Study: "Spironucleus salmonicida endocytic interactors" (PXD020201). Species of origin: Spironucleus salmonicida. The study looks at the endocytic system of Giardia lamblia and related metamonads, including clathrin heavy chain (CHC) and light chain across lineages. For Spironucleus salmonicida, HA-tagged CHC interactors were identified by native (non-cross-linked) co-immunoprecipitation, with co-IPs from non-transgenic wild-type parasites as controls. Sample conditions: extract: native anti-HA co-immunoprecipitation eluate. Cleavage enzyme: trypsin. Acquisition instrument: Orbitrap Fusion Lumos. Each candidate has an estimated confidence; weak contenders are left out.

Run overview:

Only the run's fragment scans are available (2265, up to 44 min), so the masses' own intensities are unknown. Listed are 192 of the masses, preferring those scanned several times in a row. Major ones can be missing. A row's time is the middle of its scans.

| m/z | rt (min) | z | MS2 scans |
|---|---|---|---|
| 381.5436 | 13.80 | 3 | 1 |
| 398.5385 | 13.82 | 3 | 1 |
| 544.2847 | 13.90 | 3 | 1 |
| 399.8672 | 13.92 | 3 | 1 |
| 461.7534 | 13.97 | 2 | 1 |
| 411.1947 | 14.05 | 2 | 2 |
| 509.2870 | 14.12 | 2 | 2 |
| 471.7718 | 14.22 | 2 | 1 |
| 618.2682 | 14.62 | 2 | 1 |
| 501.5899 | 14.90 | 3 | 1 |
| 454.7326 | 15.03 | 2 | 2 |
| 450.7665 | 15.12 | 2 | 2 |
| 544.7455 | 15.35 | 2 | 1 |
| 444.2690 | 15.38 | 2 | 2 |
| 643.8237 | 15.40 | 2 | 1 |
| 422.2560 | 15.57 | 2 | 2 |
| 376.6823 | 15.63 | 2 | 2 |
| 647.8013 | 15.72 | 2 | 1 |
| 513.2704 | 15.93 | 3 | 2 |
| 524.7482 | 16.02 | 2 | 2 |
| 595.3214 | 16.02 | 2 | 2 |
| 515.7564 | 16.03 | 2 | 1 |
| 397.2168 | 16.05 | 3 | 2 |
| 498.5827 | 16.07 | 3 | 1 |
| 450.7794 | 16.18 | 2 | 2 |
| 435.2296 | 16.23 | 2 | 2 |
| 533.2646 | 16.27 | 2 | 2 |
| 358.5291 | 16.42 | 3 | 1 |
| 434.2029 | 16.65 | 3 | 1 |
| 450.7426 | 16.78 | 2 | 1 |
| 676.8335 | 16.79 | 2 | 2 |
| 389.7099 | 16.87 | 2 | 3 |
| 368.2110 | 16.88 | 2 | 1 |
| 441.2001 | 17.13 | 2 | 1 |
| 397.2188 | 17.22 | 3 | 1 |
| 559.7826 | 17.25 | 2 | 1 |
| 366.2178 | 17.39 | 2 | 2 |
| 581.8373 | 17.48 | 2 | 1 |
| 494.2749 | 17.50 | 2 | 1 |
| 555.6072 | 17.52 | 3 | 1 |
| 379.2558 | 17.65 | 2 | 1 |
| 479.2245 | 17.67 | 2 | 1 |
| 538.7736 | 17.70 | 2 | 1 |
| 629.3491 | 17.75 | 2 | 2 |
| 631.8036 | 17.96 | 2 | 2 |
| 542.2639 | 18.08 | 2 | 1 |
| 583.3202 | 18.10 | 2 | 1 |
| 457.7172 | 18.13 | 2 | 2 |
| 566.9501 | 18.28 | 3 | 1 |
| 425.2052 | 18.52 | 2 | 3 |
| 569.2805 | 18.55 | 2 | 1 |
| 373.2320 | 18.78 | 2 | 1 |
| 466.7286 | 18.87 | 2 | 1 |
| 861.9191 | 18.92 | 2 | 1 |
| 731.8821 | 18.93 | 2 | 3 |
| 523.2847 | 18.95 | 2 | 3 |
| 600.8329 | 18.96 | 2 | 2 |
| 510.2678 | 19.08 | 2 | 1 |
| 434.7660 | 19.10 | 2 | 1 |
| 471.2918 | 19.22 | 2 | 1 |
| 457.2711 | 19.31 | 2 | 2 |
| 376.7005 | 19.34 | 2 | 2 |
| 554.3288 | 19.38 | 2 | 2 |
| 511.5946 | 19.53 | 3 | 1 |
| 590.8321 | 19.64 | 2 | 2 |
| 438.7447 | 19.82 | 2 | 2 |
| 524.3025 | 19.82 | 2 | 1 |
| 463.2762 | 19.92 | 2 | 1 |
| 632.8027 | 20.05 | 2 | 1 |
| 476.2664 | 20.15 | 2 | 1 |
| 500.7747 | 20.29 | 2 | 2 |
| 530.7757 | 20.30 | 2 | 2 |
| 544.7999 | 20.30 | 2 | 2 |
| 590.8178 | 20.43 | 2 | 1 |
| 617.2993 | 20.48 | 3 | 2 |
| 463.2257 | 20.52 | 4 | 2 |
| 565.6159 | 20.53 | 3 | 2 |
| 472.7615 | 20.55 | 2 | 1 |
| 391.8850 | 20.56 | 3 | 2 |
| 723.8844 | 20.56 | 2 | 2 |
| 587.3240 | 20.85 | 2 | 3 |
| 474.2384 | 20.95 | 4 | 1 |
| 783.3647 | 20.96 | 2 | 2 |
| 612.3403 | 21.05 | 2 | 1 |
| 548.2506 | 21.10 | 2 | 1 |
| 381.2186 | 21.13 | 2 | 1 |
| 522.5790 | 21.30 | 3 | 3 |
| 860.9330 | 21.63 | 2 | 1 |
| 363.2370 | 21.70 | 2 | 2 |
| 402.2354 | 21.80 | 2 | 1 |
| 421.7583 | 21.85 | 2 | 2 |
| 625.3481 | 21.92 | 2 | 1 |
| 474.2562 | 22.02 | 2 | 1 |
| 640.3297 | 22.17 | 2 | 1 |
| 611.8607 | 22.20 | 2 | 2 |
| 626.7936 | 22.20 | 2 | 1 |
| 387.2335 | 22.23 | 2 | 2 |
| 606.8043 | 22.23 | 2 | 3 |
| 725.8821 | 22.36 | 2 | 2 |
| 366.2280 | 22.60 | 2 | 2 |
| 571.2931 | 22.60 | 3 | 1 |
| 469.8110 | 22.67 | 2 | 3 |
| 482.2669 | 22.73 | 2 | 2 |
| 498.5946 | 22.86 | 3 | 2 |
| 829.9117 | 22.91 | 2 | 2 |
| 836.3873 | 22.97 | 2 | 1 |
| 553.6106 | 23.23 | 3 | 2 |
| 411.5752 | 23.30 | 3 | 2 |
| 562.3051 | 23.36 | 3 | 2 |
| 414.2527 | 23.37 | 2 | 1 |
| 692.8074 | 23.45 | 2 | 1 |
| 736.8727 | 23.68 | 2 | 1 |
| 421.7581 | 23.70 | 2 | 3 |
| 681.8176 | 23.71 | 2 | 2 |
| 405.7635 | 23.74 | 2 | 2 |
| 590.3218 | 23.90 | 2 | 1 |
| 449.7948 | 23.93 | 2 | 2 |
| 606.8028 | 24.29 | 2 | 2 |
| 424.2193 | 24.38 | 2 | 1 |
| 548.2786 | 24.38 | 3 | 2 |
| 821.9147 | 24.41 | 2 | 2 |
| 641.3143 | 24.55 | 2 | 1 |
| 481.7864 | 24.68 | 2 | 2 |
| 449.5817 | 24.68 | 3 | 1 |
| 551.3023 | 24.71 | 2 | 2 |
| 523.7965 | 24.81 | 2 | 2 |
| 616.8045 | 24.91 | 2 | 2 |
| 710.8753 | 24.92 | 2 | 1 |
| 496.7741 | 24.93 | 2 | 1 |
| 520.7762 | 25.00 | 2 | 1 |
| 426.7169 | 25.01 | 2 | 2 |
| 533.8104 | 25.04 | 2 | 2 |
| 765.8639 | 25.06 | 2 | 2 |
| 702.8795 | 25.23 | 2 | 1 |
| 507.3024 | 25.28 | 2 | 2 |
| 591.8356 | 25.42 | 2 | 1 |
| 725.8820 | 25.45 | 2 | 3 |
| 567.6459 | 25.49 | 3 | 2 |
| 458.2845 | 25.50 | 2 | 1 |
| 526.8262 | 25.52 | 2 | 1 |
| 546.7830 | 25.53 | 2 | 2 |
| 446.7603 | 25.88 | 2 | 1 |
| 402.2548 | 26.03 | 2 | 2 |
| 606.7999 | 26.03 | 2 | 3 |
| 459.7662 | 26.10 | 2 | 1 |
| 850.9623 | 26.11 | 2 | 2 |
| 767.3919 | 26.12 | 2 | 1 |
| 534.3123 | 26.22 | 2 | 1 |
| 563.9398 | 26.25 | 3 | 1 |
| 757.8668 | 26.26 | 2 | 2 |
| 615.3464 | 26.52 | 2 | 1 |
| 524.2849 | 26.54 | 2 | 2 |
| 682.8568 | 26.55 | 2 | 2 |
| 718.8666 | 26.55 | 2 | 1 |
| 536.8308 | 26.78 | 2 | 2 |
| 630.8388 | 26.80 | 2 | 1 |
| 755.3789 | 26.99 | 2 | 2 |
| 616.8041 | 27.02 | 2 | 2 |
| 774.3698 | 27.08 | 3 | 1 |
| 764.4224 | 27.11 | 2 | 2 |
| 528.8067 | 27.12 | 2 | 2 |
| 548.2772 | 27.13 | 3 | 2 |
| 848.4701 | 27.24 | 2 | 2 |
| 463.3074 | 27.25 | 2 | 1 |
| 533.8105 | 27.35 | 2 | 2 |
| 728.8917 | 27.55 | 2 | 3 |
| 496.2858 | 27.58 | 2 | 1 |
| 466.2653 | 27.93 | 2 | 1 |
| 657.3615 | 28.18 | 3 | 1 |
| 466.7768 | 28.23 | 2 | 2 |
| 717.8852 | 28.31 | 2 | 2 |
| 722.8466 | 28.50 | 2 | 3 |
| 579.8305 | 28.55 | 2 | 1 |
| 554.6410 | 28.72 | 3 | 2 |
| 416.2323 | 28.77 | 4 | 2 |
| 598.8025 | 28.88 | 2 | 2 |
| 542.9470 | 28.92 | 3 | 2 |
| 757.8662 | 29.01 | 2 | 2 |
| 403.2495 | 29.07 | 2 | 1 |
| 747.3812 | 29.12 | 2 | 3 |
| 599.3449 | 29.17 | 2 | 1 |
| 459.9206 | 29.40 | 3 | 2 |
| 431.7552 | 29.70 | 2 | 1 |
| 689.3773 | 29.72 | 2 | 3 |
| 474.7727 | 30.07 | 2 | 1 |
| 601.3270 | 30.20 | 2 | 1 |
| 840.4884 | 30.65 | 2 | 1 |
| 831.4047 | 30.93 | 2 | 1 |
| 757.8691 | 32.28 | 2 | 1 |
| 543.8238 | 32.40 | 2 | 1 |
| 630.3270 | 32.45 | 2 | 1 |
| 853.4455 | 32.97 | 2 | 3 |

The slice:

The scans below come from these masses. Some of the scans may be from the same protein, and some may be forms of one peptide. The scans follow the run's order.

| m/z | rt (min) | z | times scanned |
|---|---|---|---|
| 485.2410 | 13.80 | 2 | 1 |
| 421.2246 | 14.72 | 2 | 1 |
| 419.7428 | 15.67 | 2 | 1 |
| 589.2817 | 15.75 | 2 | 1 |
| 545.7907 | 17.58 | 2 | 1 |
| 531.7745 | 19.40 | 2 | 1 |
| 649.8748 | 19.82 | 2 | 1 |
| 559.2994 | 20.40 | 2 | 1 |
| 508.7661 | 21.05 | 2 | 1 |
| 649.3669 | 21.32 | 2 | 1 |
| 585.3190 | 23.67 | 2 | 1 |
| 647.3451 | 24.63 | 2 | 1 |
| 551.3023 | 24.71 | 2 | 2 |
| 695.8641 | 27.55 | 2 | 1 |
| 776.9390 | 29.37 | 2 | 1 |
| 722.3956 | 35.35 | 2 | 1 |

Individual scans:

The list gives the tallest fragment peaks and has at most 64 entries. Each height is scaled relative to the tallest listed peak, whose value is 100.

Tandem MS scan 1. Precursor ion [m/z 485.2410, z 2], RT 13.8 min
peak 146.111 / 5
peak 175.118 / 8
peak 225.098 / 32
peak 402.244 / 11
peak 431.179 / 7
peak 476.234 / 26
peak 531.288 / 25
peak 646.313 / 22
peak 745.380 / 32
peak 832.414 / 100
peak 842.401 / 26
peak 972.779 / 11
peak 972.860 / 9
Labelled peaks:
- 175.118: y1
- 225.098: b2
- 402.244: y4
- 431.179: internal SVDE
- 476.234: precursor-H2O(2+)
- 531.288: y5
- 646.313: y6
- 745.380: y7
- 832.414: y8
Putative peptide: HSVDEVGAR - very high, 99%
Source protein: Uncharacterized protein (SS50377_24731, A0A9P8LQR8)

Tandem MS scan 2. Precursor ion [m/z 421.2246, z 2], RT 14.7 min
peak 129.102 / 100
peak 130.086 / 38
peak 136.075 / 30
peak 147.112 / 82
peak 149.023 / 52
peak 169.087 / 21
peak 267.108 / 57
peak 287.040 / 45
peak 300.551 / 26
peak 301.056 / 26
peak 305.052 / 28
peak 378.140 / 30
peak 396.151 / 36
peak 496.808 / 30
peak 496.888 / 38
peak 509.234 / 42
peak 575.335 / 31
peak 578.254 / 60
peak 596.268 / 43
Labelled peaks:
- 129.102: y1-H2O
- 130.086: y1-NH3
- 147.112: y1
- 267.108: b2
- 378.140: b3-H2O
- 396.151: b3
- 509.234: b4
- 575.335: y5
- 578.254: b5-H2O
- 596.268: b5
Putative peptide: HEEISVK - high, 90%
Source protein: Protein kinase domain-containing protein (SS50377_18364, V6LC62)

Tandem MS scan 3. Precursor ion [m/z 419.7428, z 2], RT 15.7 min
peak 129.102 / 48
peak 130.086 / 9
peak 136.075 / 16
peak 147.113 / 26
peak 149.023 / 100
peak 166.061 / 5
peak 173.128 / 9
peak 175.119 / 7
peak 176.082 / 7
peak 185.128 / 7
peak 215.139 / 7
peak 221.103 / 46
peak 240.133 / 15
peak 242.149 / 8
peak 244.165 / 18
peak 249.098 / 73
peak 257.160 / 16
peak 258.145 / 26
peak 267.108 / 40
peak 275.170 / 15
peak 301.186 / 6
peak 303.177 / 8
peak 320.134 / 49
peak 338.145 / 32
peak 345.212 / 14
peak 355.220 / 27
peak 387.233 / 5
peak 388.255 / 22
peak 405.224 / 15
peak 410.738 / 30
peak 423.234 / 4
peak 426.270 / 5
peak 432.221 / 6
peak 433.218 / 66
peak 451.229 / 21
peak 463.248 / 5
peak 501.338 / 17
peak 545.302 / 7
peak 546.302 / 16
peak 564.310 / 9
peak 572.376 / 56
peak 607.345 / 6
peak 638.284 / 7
Labelled peaks:
- 129.102: y1-H2O
- 130.086: y1-NH3
- 147.113: y1
- 185.128: internal AL
- 242.149: internal LQ
- 249.098: b2-H2O
- 257.160: y2-H2O
- 258.145: y2-NH3
- 267.108: b2
- 275.170: y2
- 320.134: b3-H2O
- 338.145: b3
- 355.220: y6(2+)
- 388.255: y3
- 410.738: precursor-H2O(2+)
- 423.234: a4
- 426.270: internal ALLQ
- 433.218: b4-H2O
- 451.229: b4
- 501.338: y4
- 546.302: b5-H2O
- 564.310: b5
- 572.376: y5
Putative peptide: EHALLQK - very high, 99%
Source protein: Protein kinase domain-containing protein (SS50377_18364, V6LC62)

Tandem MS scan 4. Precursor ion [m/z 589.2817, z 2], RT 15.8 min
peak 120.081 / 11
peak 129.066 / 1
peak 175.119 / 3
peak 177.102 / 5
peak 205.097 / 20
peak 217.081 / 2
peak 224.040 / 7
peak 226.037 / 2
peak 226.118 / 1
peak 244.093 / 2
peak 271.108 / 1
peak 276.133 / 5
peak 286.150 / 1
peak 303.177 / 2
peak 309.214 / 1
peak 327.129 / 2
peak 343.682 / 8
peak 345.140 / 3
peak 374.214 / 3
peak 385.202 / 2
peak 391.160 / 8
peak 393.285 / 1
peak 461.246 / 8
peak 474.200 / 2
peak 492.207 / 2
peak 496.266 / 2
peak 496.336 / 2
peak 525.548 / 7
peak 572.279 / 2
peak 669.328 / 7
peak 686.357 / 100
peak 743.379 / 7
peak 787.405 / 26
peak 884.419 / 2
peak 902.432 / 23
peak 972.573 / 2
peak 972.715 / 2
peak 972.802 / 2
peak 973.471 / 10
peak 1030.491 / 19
Labelled peaks:
- 120.081: Imm-F
- 129.066: internal GA
- 175.119: y1
- 177.102: a2
- 205.097: b2
- 217.081: internal DT
- 226.118: internal PQ
- 244.093: internal GAD
- 276.133: b3
- 286.150: y2-NH3
- 303.177: y2
- 343.682: y6(2+)
- 345.140: internal GADT
- 374.214: y3
- 385.202: y7-H2O(2+)
- 391.160: b4
- 461.246: y4
- 474.200: b5-H2O
- 492.207: b5
- 572.279: y5-NH3
- 669.328: y6-NH3
- 686.357: y6
- 787.405: y7
- 884.419: y8-H2O
- 902.432: y8
- 973.471: y9
- 1030.491: y10
Putative peptide: FGADTPQSAQR - very high, 99%
Source protein: HEAT repeat-containing protein 1 (SS50377_17040, V6LI23)

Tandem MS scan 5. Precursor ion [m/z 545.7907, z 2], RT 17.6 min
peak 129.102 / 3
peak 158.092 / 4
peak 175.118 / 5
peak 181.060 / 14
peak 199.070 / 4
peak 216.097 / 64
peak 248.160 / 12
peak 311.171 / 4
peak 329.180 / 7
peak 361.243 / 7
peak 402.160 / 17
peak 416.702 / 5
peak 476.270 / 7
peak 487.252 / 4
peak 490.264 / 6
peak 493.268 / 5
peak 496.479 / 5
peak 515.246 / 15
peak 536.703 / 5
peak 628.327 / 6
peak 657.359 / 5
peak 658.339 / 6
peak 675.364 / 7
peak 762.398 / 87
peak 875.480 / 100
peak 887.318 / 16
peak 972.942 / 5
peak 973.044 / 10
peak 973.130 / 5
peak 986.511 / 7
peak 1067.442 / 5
Labelled peaks:
- 129.102: y1-H2O
- 199.070: b2-NH3
- 216.097: b2
- 248.160: y2
- 311.171: b3-H2O
- 329.180: b3
- 361.243: y3
- 402.160: internal SQAD
- 476.270: y4
- 493.268: y9-H2O(2+)
- 657.359: y6-H2O
- 658.339: y6-NH3
- 675.364: y6
- 762.398: y7
- 875.480: y8
- 986.511: y9-NH3
Putative peptide: SQLSQADITK - very high, 99%
Source protein: Uncharacterized protein (SS50377_17737, V6LPP6)

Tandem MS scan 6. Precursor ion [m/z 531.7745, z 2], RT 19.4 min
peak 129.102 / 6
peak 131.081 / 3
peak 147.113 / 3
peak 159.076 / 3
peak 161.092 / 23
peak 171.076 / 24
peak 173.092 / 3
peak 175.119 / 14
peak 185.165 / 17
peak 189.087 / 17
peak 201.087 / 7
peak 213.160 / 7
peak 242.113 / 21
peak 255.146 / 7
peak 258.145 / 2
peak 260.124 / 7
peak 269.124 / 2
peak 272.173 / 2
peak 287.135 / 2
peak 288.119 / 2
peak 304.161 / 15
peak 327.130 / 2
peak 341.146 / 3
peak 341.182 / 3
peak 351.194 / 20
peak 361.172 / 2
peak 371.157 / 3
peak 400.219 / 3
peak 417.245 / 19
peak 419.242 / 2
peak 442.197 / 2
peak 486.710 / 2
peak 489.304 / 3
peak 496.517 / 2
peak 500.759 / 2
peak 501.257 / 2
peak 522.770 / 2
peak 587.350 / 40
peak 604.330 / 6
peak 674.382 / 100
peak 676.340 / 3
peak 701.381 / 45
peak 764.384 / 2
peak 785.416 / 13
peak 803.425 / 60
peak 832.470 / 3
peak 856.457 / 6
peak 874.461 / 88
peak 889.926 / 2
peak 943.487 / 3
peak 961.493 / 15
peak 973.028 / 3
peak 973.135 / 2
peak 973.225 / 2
Labelled peaks:
- 131.081: internal SA-CO
- 159.076: internal SA
- 161.092: a2
- 171.076: b2-H2O
- 173.092: internal AE-CO
- 175.119: y1
- 189.087: b2
- 201.087: internal AE
- 242.113: b3-H2O
- 258.145: internal SGI
- 260.124: b3
- 287.135: y2-NH3
- 288.119: internal SAE
- 304.161: y2
- 371.157: b4-H2O
- 400.219: y3-NH3
- 417.245: y3
- 522.770: precursor-H2O(2+)
- 587.350: y5
- 674.382: y6
- 785.416: y7-H2O
- 803.425: y7
- 856.457: y8-H2O
- 874.461: y8
- 943.487: y9-H2O
- 961.493: y9
Putative peptide: TSAESGILER - very high, 99%
Source protein: Uncharacterized protein (SS50377_24731, A0A9P8LQR8)

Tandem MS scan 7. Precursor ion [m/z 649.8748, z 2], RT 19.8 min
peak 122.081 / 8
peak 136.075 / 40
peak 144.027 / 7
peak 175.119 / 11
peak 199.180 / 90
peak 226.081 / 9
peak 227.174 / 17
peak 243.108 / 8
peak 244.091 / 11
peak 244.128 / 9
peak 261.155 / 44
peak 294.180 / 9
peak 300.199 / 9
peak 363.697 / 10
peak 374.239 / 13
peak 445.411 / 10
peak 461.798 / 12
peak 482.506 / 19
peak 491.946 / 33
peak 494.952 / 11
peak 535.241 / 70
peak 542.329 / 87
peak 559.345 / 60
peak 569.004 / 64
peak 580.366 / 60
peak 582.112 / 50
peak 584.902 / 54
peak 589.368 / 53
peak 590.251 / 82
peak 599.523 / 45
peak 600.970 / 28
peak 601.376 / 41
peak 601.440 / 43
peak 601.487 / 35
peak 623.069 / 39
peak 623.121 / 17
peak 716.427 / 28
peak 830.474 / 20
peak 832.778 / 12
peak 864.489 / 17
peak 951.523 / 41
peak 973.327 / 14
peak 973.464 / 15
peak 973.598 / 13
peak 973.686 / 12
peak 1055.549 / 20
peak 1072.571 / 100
Labelled peaks:
- 199.180: a2
- 227.174: b2
- 244.128: y2-NH3
- 261.155: y2
- 374.239: y3
- 716.427: y6
- 830.474: y7
- 1055.549: y9-NH3
- 1072.571: y9
Putative peptide: IINQNQTLINK - high, 90%
Source protein: Uncharacterized protein (SS50377_15112, V6LKJ5)

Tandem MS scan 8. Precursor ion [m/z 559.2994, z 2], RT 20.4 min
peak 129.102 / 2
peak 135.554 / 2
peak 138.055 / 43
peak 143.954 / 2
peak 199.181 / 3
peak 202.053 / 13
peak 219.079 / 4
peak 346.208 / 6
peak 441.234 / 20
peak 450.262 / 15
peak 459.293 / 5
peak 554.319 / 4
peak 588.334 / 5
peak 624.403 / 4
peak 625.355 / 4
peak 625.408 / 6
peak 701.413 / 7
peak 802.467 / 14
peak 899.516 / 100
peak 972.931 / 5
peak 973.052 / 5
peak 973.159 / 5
Labelled peaks:
- 129.102: y1-H2O
- 219.079: b2
- 346.208: y3
- 441.234: internal PTIE
- 450.262: y8(2+)
- 459.293: y4
- 554.319: internal PTIEI
- 588.334: y5
- 625.355: internal PTIEIA
- 701.413: y6
- 802.467: y7
- 899.516: y8
Putative peptide: AM[Oxidation]PTIEIAQK - very high, 99%
Source protein: Protein kinase domain-containing protein (SS50377_18364, V6LC62)

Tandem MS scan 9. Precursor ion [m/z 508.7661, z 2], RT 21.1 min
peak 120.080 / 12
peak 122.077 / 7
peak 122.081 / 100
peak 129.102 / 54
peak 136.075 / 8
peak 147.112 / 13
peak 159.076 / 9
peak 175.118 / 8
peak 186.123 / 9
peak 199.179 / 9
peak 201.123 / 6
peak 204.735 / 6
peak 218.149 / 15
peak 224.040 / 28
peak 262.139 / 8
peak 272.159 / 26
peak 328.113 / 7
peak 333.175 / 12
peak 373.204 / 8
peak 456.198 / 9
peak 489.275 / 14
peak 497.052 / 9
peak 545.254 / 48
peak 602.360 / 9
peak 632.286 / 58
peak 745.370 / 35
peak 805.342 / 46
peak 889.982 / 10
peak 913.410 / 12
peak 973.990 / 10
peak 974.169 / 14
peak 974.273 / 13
Labelled peaks:
- 129.102: y1-H2O
- 147.112: y1
- 159.076: b2
- 201.123: y2-NH3
- 218.149: y2
- 272.159: b3
- 328.113: internal PDD
- 333.175: y3
- 545.254: y5
- 632.286: y6
- 745.370: y7
Putative peptide: TGLLSPDDAK - very high, 99%
Source protein: Uncharacterized protein (SS50377_17737, V6LPP6)

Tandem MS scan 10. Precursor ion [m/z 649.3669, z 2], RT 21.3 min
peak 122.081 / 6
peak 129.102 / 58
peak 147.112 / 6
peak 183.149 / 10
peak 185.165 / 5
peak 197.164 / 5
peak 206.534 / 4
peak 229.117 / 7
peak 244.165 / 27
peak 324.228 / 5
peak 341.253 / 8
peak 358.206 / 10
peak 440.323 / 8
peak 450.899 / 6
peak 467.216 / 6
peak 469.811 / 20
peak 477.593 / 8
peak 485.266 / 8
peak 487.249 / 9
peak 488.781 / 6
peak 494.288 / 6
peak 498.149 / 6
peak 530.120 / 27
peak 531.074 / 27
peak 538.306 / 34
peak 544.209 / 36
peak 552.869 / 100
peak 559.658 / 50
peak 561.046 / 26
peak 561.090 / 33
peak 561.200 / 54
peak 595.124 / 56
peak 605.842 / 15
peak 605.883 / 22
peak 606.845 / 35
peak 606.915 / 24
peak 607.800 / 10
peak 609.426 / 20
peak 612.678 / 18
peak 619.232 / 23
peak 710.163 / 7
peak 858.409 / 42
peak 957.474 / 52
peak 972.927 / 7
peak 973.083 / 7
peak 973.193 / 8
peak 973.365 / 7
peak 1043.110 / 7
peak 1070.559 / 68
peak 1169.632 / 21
Labelled peaks:
- 129.102: y1-H2O
- 147.112: y1
- 244.165: y2
- 324.228: b3-NH3
- 341.253: b3
- 358.206: y3
- 440.323: b4
- 487.249: y4
- 858.409: y7
- 957.474: y8
- 1070.559: y9
- 1169.632: y10
Putative peptide: KVIVNAWENPK - very high, 99%
Source protein: Protein kinase domain-containing protein (SS50377_18364, V6LC62)

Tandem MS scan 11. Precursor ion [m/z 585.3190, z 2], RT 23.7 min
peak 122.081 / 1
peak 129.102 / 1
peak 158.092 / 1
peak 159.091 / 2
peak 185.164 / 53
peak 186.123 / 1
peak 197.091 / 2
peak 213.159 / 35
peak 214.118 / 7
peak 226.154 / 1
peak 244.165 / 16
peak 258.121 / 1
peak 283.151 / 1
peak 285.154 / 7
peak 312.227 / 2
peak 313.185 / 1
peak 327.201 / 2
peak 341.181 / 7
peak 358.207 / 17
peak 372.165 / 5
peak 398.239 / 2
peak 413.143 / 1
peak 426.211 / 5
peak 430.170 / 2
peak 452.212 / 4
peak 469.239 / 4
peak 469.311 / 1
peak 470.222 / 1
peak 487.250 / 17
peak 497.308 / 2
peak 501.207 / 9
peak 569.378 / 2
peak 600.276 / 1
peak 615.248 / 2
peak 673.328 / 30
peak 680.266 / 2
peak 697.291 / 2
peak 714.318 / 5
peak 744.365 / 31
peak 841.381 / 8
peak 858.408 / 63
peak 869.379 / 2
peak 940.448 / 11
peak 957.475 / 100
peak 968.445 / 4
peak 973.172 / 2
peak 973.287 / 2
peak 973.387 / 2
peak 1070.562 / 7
Relative to scan 10, the neutral mass is about 128.10 Da lighter. Shared peaks include that scan's y2, y3, y4, y7, y8 and y9. Moved by the same mass: scan 10's b3 to 213.159 (b2 here), b4 to 312.227 (b3 here).
Labelled peaks:
- 129.102: y1-H2O
- 159.091: Imm-W
- 185.164: a2
- 186.123: internal VN-CO
- 213.159: b2
- 214.118: internal VN
- 226.154: y2-H2O
- 244.165: y2
- 258.121: internal AW
- 285.154: internal VNA
- 312.227: b3
- 327.201: internal IVN
- 341.181: y3-NH3
- 358.207: y3
- 372.165: internal NAW
- 398.239: internal IVNA
- 430.170: internal WEN
- 469.239: y4-H2O
- 469.311: a5
- 470.222: y4-NH3
- 487.250: y4
- 497.308: b5
- 501.207: internal NAWE
- 673.328: y5
- 744.365: y6
- 841.381: y7-NH3
- 858.408: y7
- 940.448: y8-NH3
- 957.475: y8
- 1070.562: y9
Putative peptide: VIVNAWENPK - very high, 99%
Source protein: Protein kinase domain-containing protein (SS50377_18364, V6LC62)

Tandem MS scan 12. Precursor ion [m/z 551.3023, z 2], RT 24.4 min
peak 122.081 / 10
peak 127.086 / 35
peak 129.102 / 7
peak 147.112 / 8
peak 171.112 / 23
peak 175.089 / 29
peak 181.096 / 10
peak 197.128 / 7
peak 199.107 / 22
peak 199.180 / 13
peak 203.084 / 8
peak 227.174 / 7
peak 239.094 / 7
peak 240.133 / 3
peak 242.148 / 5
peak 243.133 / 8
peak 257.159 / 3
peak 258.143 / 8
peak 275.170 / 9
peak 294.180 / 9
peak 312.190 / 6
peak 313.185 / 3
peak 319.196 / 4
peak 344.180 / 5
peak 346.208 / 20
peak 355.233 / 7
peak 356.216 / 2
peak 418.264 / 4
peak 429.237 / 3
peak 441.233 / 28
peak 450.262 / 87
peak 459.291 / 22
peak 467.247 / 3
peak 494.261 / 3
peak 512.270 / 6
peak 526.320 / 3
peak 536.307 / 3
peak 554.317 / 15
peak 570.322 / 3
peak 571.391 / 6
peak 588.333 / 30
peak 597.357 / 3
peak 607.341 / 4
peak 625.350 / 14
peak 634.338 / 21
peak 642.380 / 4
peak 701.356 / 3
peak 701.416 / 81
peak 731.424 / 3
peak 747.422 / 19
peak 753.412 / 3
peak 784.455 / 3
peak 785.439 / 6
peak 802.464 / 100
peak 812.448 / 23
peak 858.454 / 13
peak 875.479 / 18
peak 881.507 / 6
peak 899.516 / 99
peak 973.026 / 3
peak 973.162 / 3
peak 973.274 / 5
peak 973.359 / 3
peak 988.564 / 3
Against scan 8, this peptide measures about 15.99 Da lighter. The peaks in common include scan 8's y3, y4, y5, y6, y7, y8 and y8(2+). Moved by the same mass: that scan's b2 to 203.084.
Labelled peaks:
- 129.102: y1-H2O
- 147.112: y1
- 171.112: internal PT-CO
- 175.089: a2
- 181.096: internal PT-H2O
- 199.107: internal PT
- 203.084: b2
- 243.133: internal IE
- 257.159: y2-H2O
- 258.143: y2-NH3
- 275.170: y2
- 294.180: internal PTI-H2O
- 312.190: internal PTI
- 313.185: internal IAQ
- 344.180: internal TIE
- 346.208: y3
- 356.216: internal IEI
- 441.233: internal PTIE
- 450.262: y8(2+)
- 459.291: y4
- 554.317: internal PTIEI
- 570.322: y5-H2O
- 588.333: y5
- 625.350: internal PTIEIA
- 701.416: y6
- 784.455: y7-H2O
- 785.439: y7-NH3
- 802.464: y7
- 881.507: y8-H2O
- 899.516: y8
Putative peptide: AMPTIEIAQK - very high, 99%
Source protein: Protein kinase domain-containing protein (SS50377_18364, V6LC62)
Further peaks fit a co-eluting peptide: ILQISEVATK (2+), giving b2 227.174, y3 319.196, b3 355.233, y4 418.264, y6 634.338, y7 747.422, y8 875.479, y9 988.564

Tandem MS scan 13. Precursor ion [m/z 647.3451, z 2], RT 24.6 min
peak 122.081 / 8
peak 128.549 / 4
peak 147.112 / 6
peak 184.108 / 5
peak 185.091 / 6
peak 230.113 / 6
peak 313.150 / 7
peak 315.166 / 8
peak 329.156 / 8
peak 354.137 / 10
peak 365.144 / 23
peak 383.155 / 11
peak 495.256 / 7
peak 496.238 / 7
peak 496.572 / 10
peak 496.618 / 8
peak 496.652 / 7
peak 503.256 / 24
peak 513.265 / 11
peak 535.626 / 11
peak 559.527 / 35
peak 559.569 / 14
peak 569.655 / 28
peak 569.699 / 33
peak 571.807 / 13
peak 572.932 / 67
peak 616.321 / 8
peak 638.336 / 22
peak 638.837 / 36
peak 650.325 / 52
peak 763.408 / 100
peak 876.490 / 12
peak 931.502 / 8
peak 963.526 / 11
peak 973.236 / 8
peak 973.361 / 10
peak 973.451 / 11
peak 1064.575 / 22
Labelled peaks:
- 147.112: y1
- 230.113: b2
- 313.150: b3-H2O
- 315.166: y3-NH3
- 503.256: y5
- 513.265: b5-H2O
- 638.336: precursor-H2O(2+)
- 650.325: y6
- 763.408: y7
- 876.490: y8
- 963.526: y9
- 1064.575: y10
Putative peptide: QTTSILFGNNAK - very high, 99%
Source protein: HEAT repeat-containing protein 1 (SS50377_17040, V6LI23)

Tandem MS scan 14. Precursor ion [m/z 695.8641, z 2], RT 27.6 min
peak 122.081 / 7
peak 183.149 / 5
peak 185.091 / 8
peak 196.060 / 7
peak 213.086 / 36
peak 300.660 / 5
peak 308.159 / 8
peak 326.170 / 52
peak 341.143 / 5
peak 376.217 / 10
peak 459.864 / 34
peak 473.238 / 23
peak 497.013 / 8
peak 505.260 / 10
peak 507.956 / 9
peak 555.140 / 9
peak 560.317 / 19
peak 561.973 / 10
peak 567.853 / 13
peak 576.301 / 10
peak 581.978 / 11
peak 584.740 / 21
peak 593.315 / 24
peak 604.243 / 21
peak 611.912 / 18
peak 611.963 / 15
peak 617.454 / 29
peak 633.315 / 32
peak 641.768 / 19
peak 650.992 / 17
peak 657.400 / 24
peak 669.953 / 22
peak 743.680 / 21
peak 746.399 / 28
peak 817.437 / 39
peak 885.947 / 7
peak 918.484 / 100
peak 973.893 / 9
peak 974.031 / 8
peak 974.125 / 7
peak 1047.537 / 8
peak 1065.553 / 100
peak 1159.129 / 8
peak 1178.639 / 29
Labelled peaks:
- 185.091: a2
- 213.086: b2
- 308.159: b3-H2O
- 326.170: b3
- 376.217: y3
- 473.238: b4
- 505.260: y4
- 633.315: y5
- 746.399: y6
- 817.437: y7
- 918.484: y8
- 1047.537: y9-H2O
- 1065.553: y9
- 1178.639: y10
Putative peptide: DPIFTAIQETQK - very high, 99%
Source protein: Protein kinase domain-containing protein (SS50377_18364, V6LC62)

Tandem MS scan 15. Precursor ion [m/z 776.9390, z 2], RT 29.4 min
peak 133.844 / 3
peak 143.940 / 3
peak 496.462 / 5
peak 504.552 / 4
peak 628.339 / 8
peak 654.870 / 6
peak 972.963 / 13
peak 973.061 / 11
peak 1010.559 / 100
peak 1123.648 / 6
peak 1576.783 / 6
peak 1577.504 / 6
Labelled peaks:
- 628.339: y5
- 1010.559: y9
- 1123.648: y10
Putative peptide: SLTQLPLTAPINER - low, 60%
Source protein: Uncharacterized protein (SS50377_15112, V6LKJ5), if the peptide is right

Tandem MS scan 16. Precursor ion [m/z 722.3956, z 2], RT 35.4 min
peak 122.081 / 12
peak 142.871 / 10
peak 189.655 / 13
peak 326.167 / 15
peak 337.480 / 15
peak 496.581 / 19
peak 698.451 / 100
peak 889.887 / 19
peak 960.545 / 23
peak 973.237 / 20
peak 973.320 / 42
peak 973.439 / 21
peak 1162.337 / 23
Labelled peaks:
- 698.451: y6
- 960.545: y8
Putative peptide: ASPDLFDPLILSR - low, 60%
Source protein: Uncharacterized protein (SS50377_15112, V6LKJ5), if the peptide is right

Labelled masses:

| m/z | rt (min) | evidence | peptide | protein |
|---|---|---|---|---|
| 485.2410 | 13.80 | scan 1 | HSVDEVGAR | Uncharacterized protein (A0A9P8LQR8) |
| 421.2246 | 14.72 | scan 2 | HEEISVK | Protein kinase domain-containing protein (V6LC62) |
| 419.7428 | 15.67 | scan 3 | EHALLQK | Protein kinase domain-containing protein (V6LC62) |
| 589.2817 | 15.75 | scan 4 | FGADTPQSAQR | HEAT repeat-containing protein 1 (V6LI23) |
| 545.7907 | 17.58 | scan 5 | SQLSQADITK | Uncharacterized protein (V6LPP6) |
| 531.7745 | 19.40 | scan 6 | TSAESGILER | Uncharacterized protein (A0A9P8LQR8) |
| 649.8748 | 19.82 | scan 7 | IINQNQTLINK | Uncharacterized protein (V6LKJ5) |
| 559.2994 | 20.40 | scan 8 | AM[Oxidation]PTIEIAQK | Protein kinase domain-containing protein (V6LC62) |
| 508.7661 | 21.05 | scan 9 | TGLLSPDDAK | Uncharacterized protein (V6LPP6) |
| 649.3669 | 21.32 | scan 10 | KVIVNAWENPK | Protein kinase domain-containing protein (V6LC62) |
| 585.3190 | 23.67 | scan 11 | VIVNAWENPK | Protein kinase domain-containing protein (V6LC62) |
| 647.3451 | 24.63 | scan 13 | QTTSILFGNNAK | HEAT repeat-containing protein 1 (V6LI23) |
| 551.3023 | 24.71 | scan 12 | AMPTIEIAQK | Protein kinase domain-containing protein (V6LC62) |
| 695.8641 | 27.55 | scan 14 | DPIFTAIQETQK | Protein kinase domain-containing protein (V6LC62) |
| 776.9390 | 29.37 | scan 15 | SLTQLPLTAPINER (uncertain) | Uncharacterized protein (V6LKJ5), if the peptide is right |
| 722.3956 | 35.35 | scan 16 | ASPDLFDPLILSR (uncertain) | Uncharacterized protein (V6LKJ5), if the peptide is right |

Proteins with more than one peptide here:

- Scans 1 and 6: 2 peptides of Uncharacterized protein (SS50377_24731, A0A9P8LQR8). These scans cover residues 409-418 and 421-429 of its 1573 residues.
- Scans 2, 3, 8, 10, 11, 12 and 14: 6 peptides of Protein kinase domain-containing protein (SS50377_18364, V6LC62). These scans cover residues 984-993, 1075-1086, 1109-1119, 1180-1186 and 1262-1268 of its 1392 residues.
- Scans 4 and 13: 2 peptides of HEAT repeat-containing protein 1 (SS50377_17040, V6LI23). These scans cover residues 27-38 and 1625-1635 of its 1772 residues.
- Scans 5 and 9: 2 peptides of Uncharacterized protein (SS50377_17737, V6LPP6). These scans cover residues 759-768 and 997-1006 of its 1556 residues.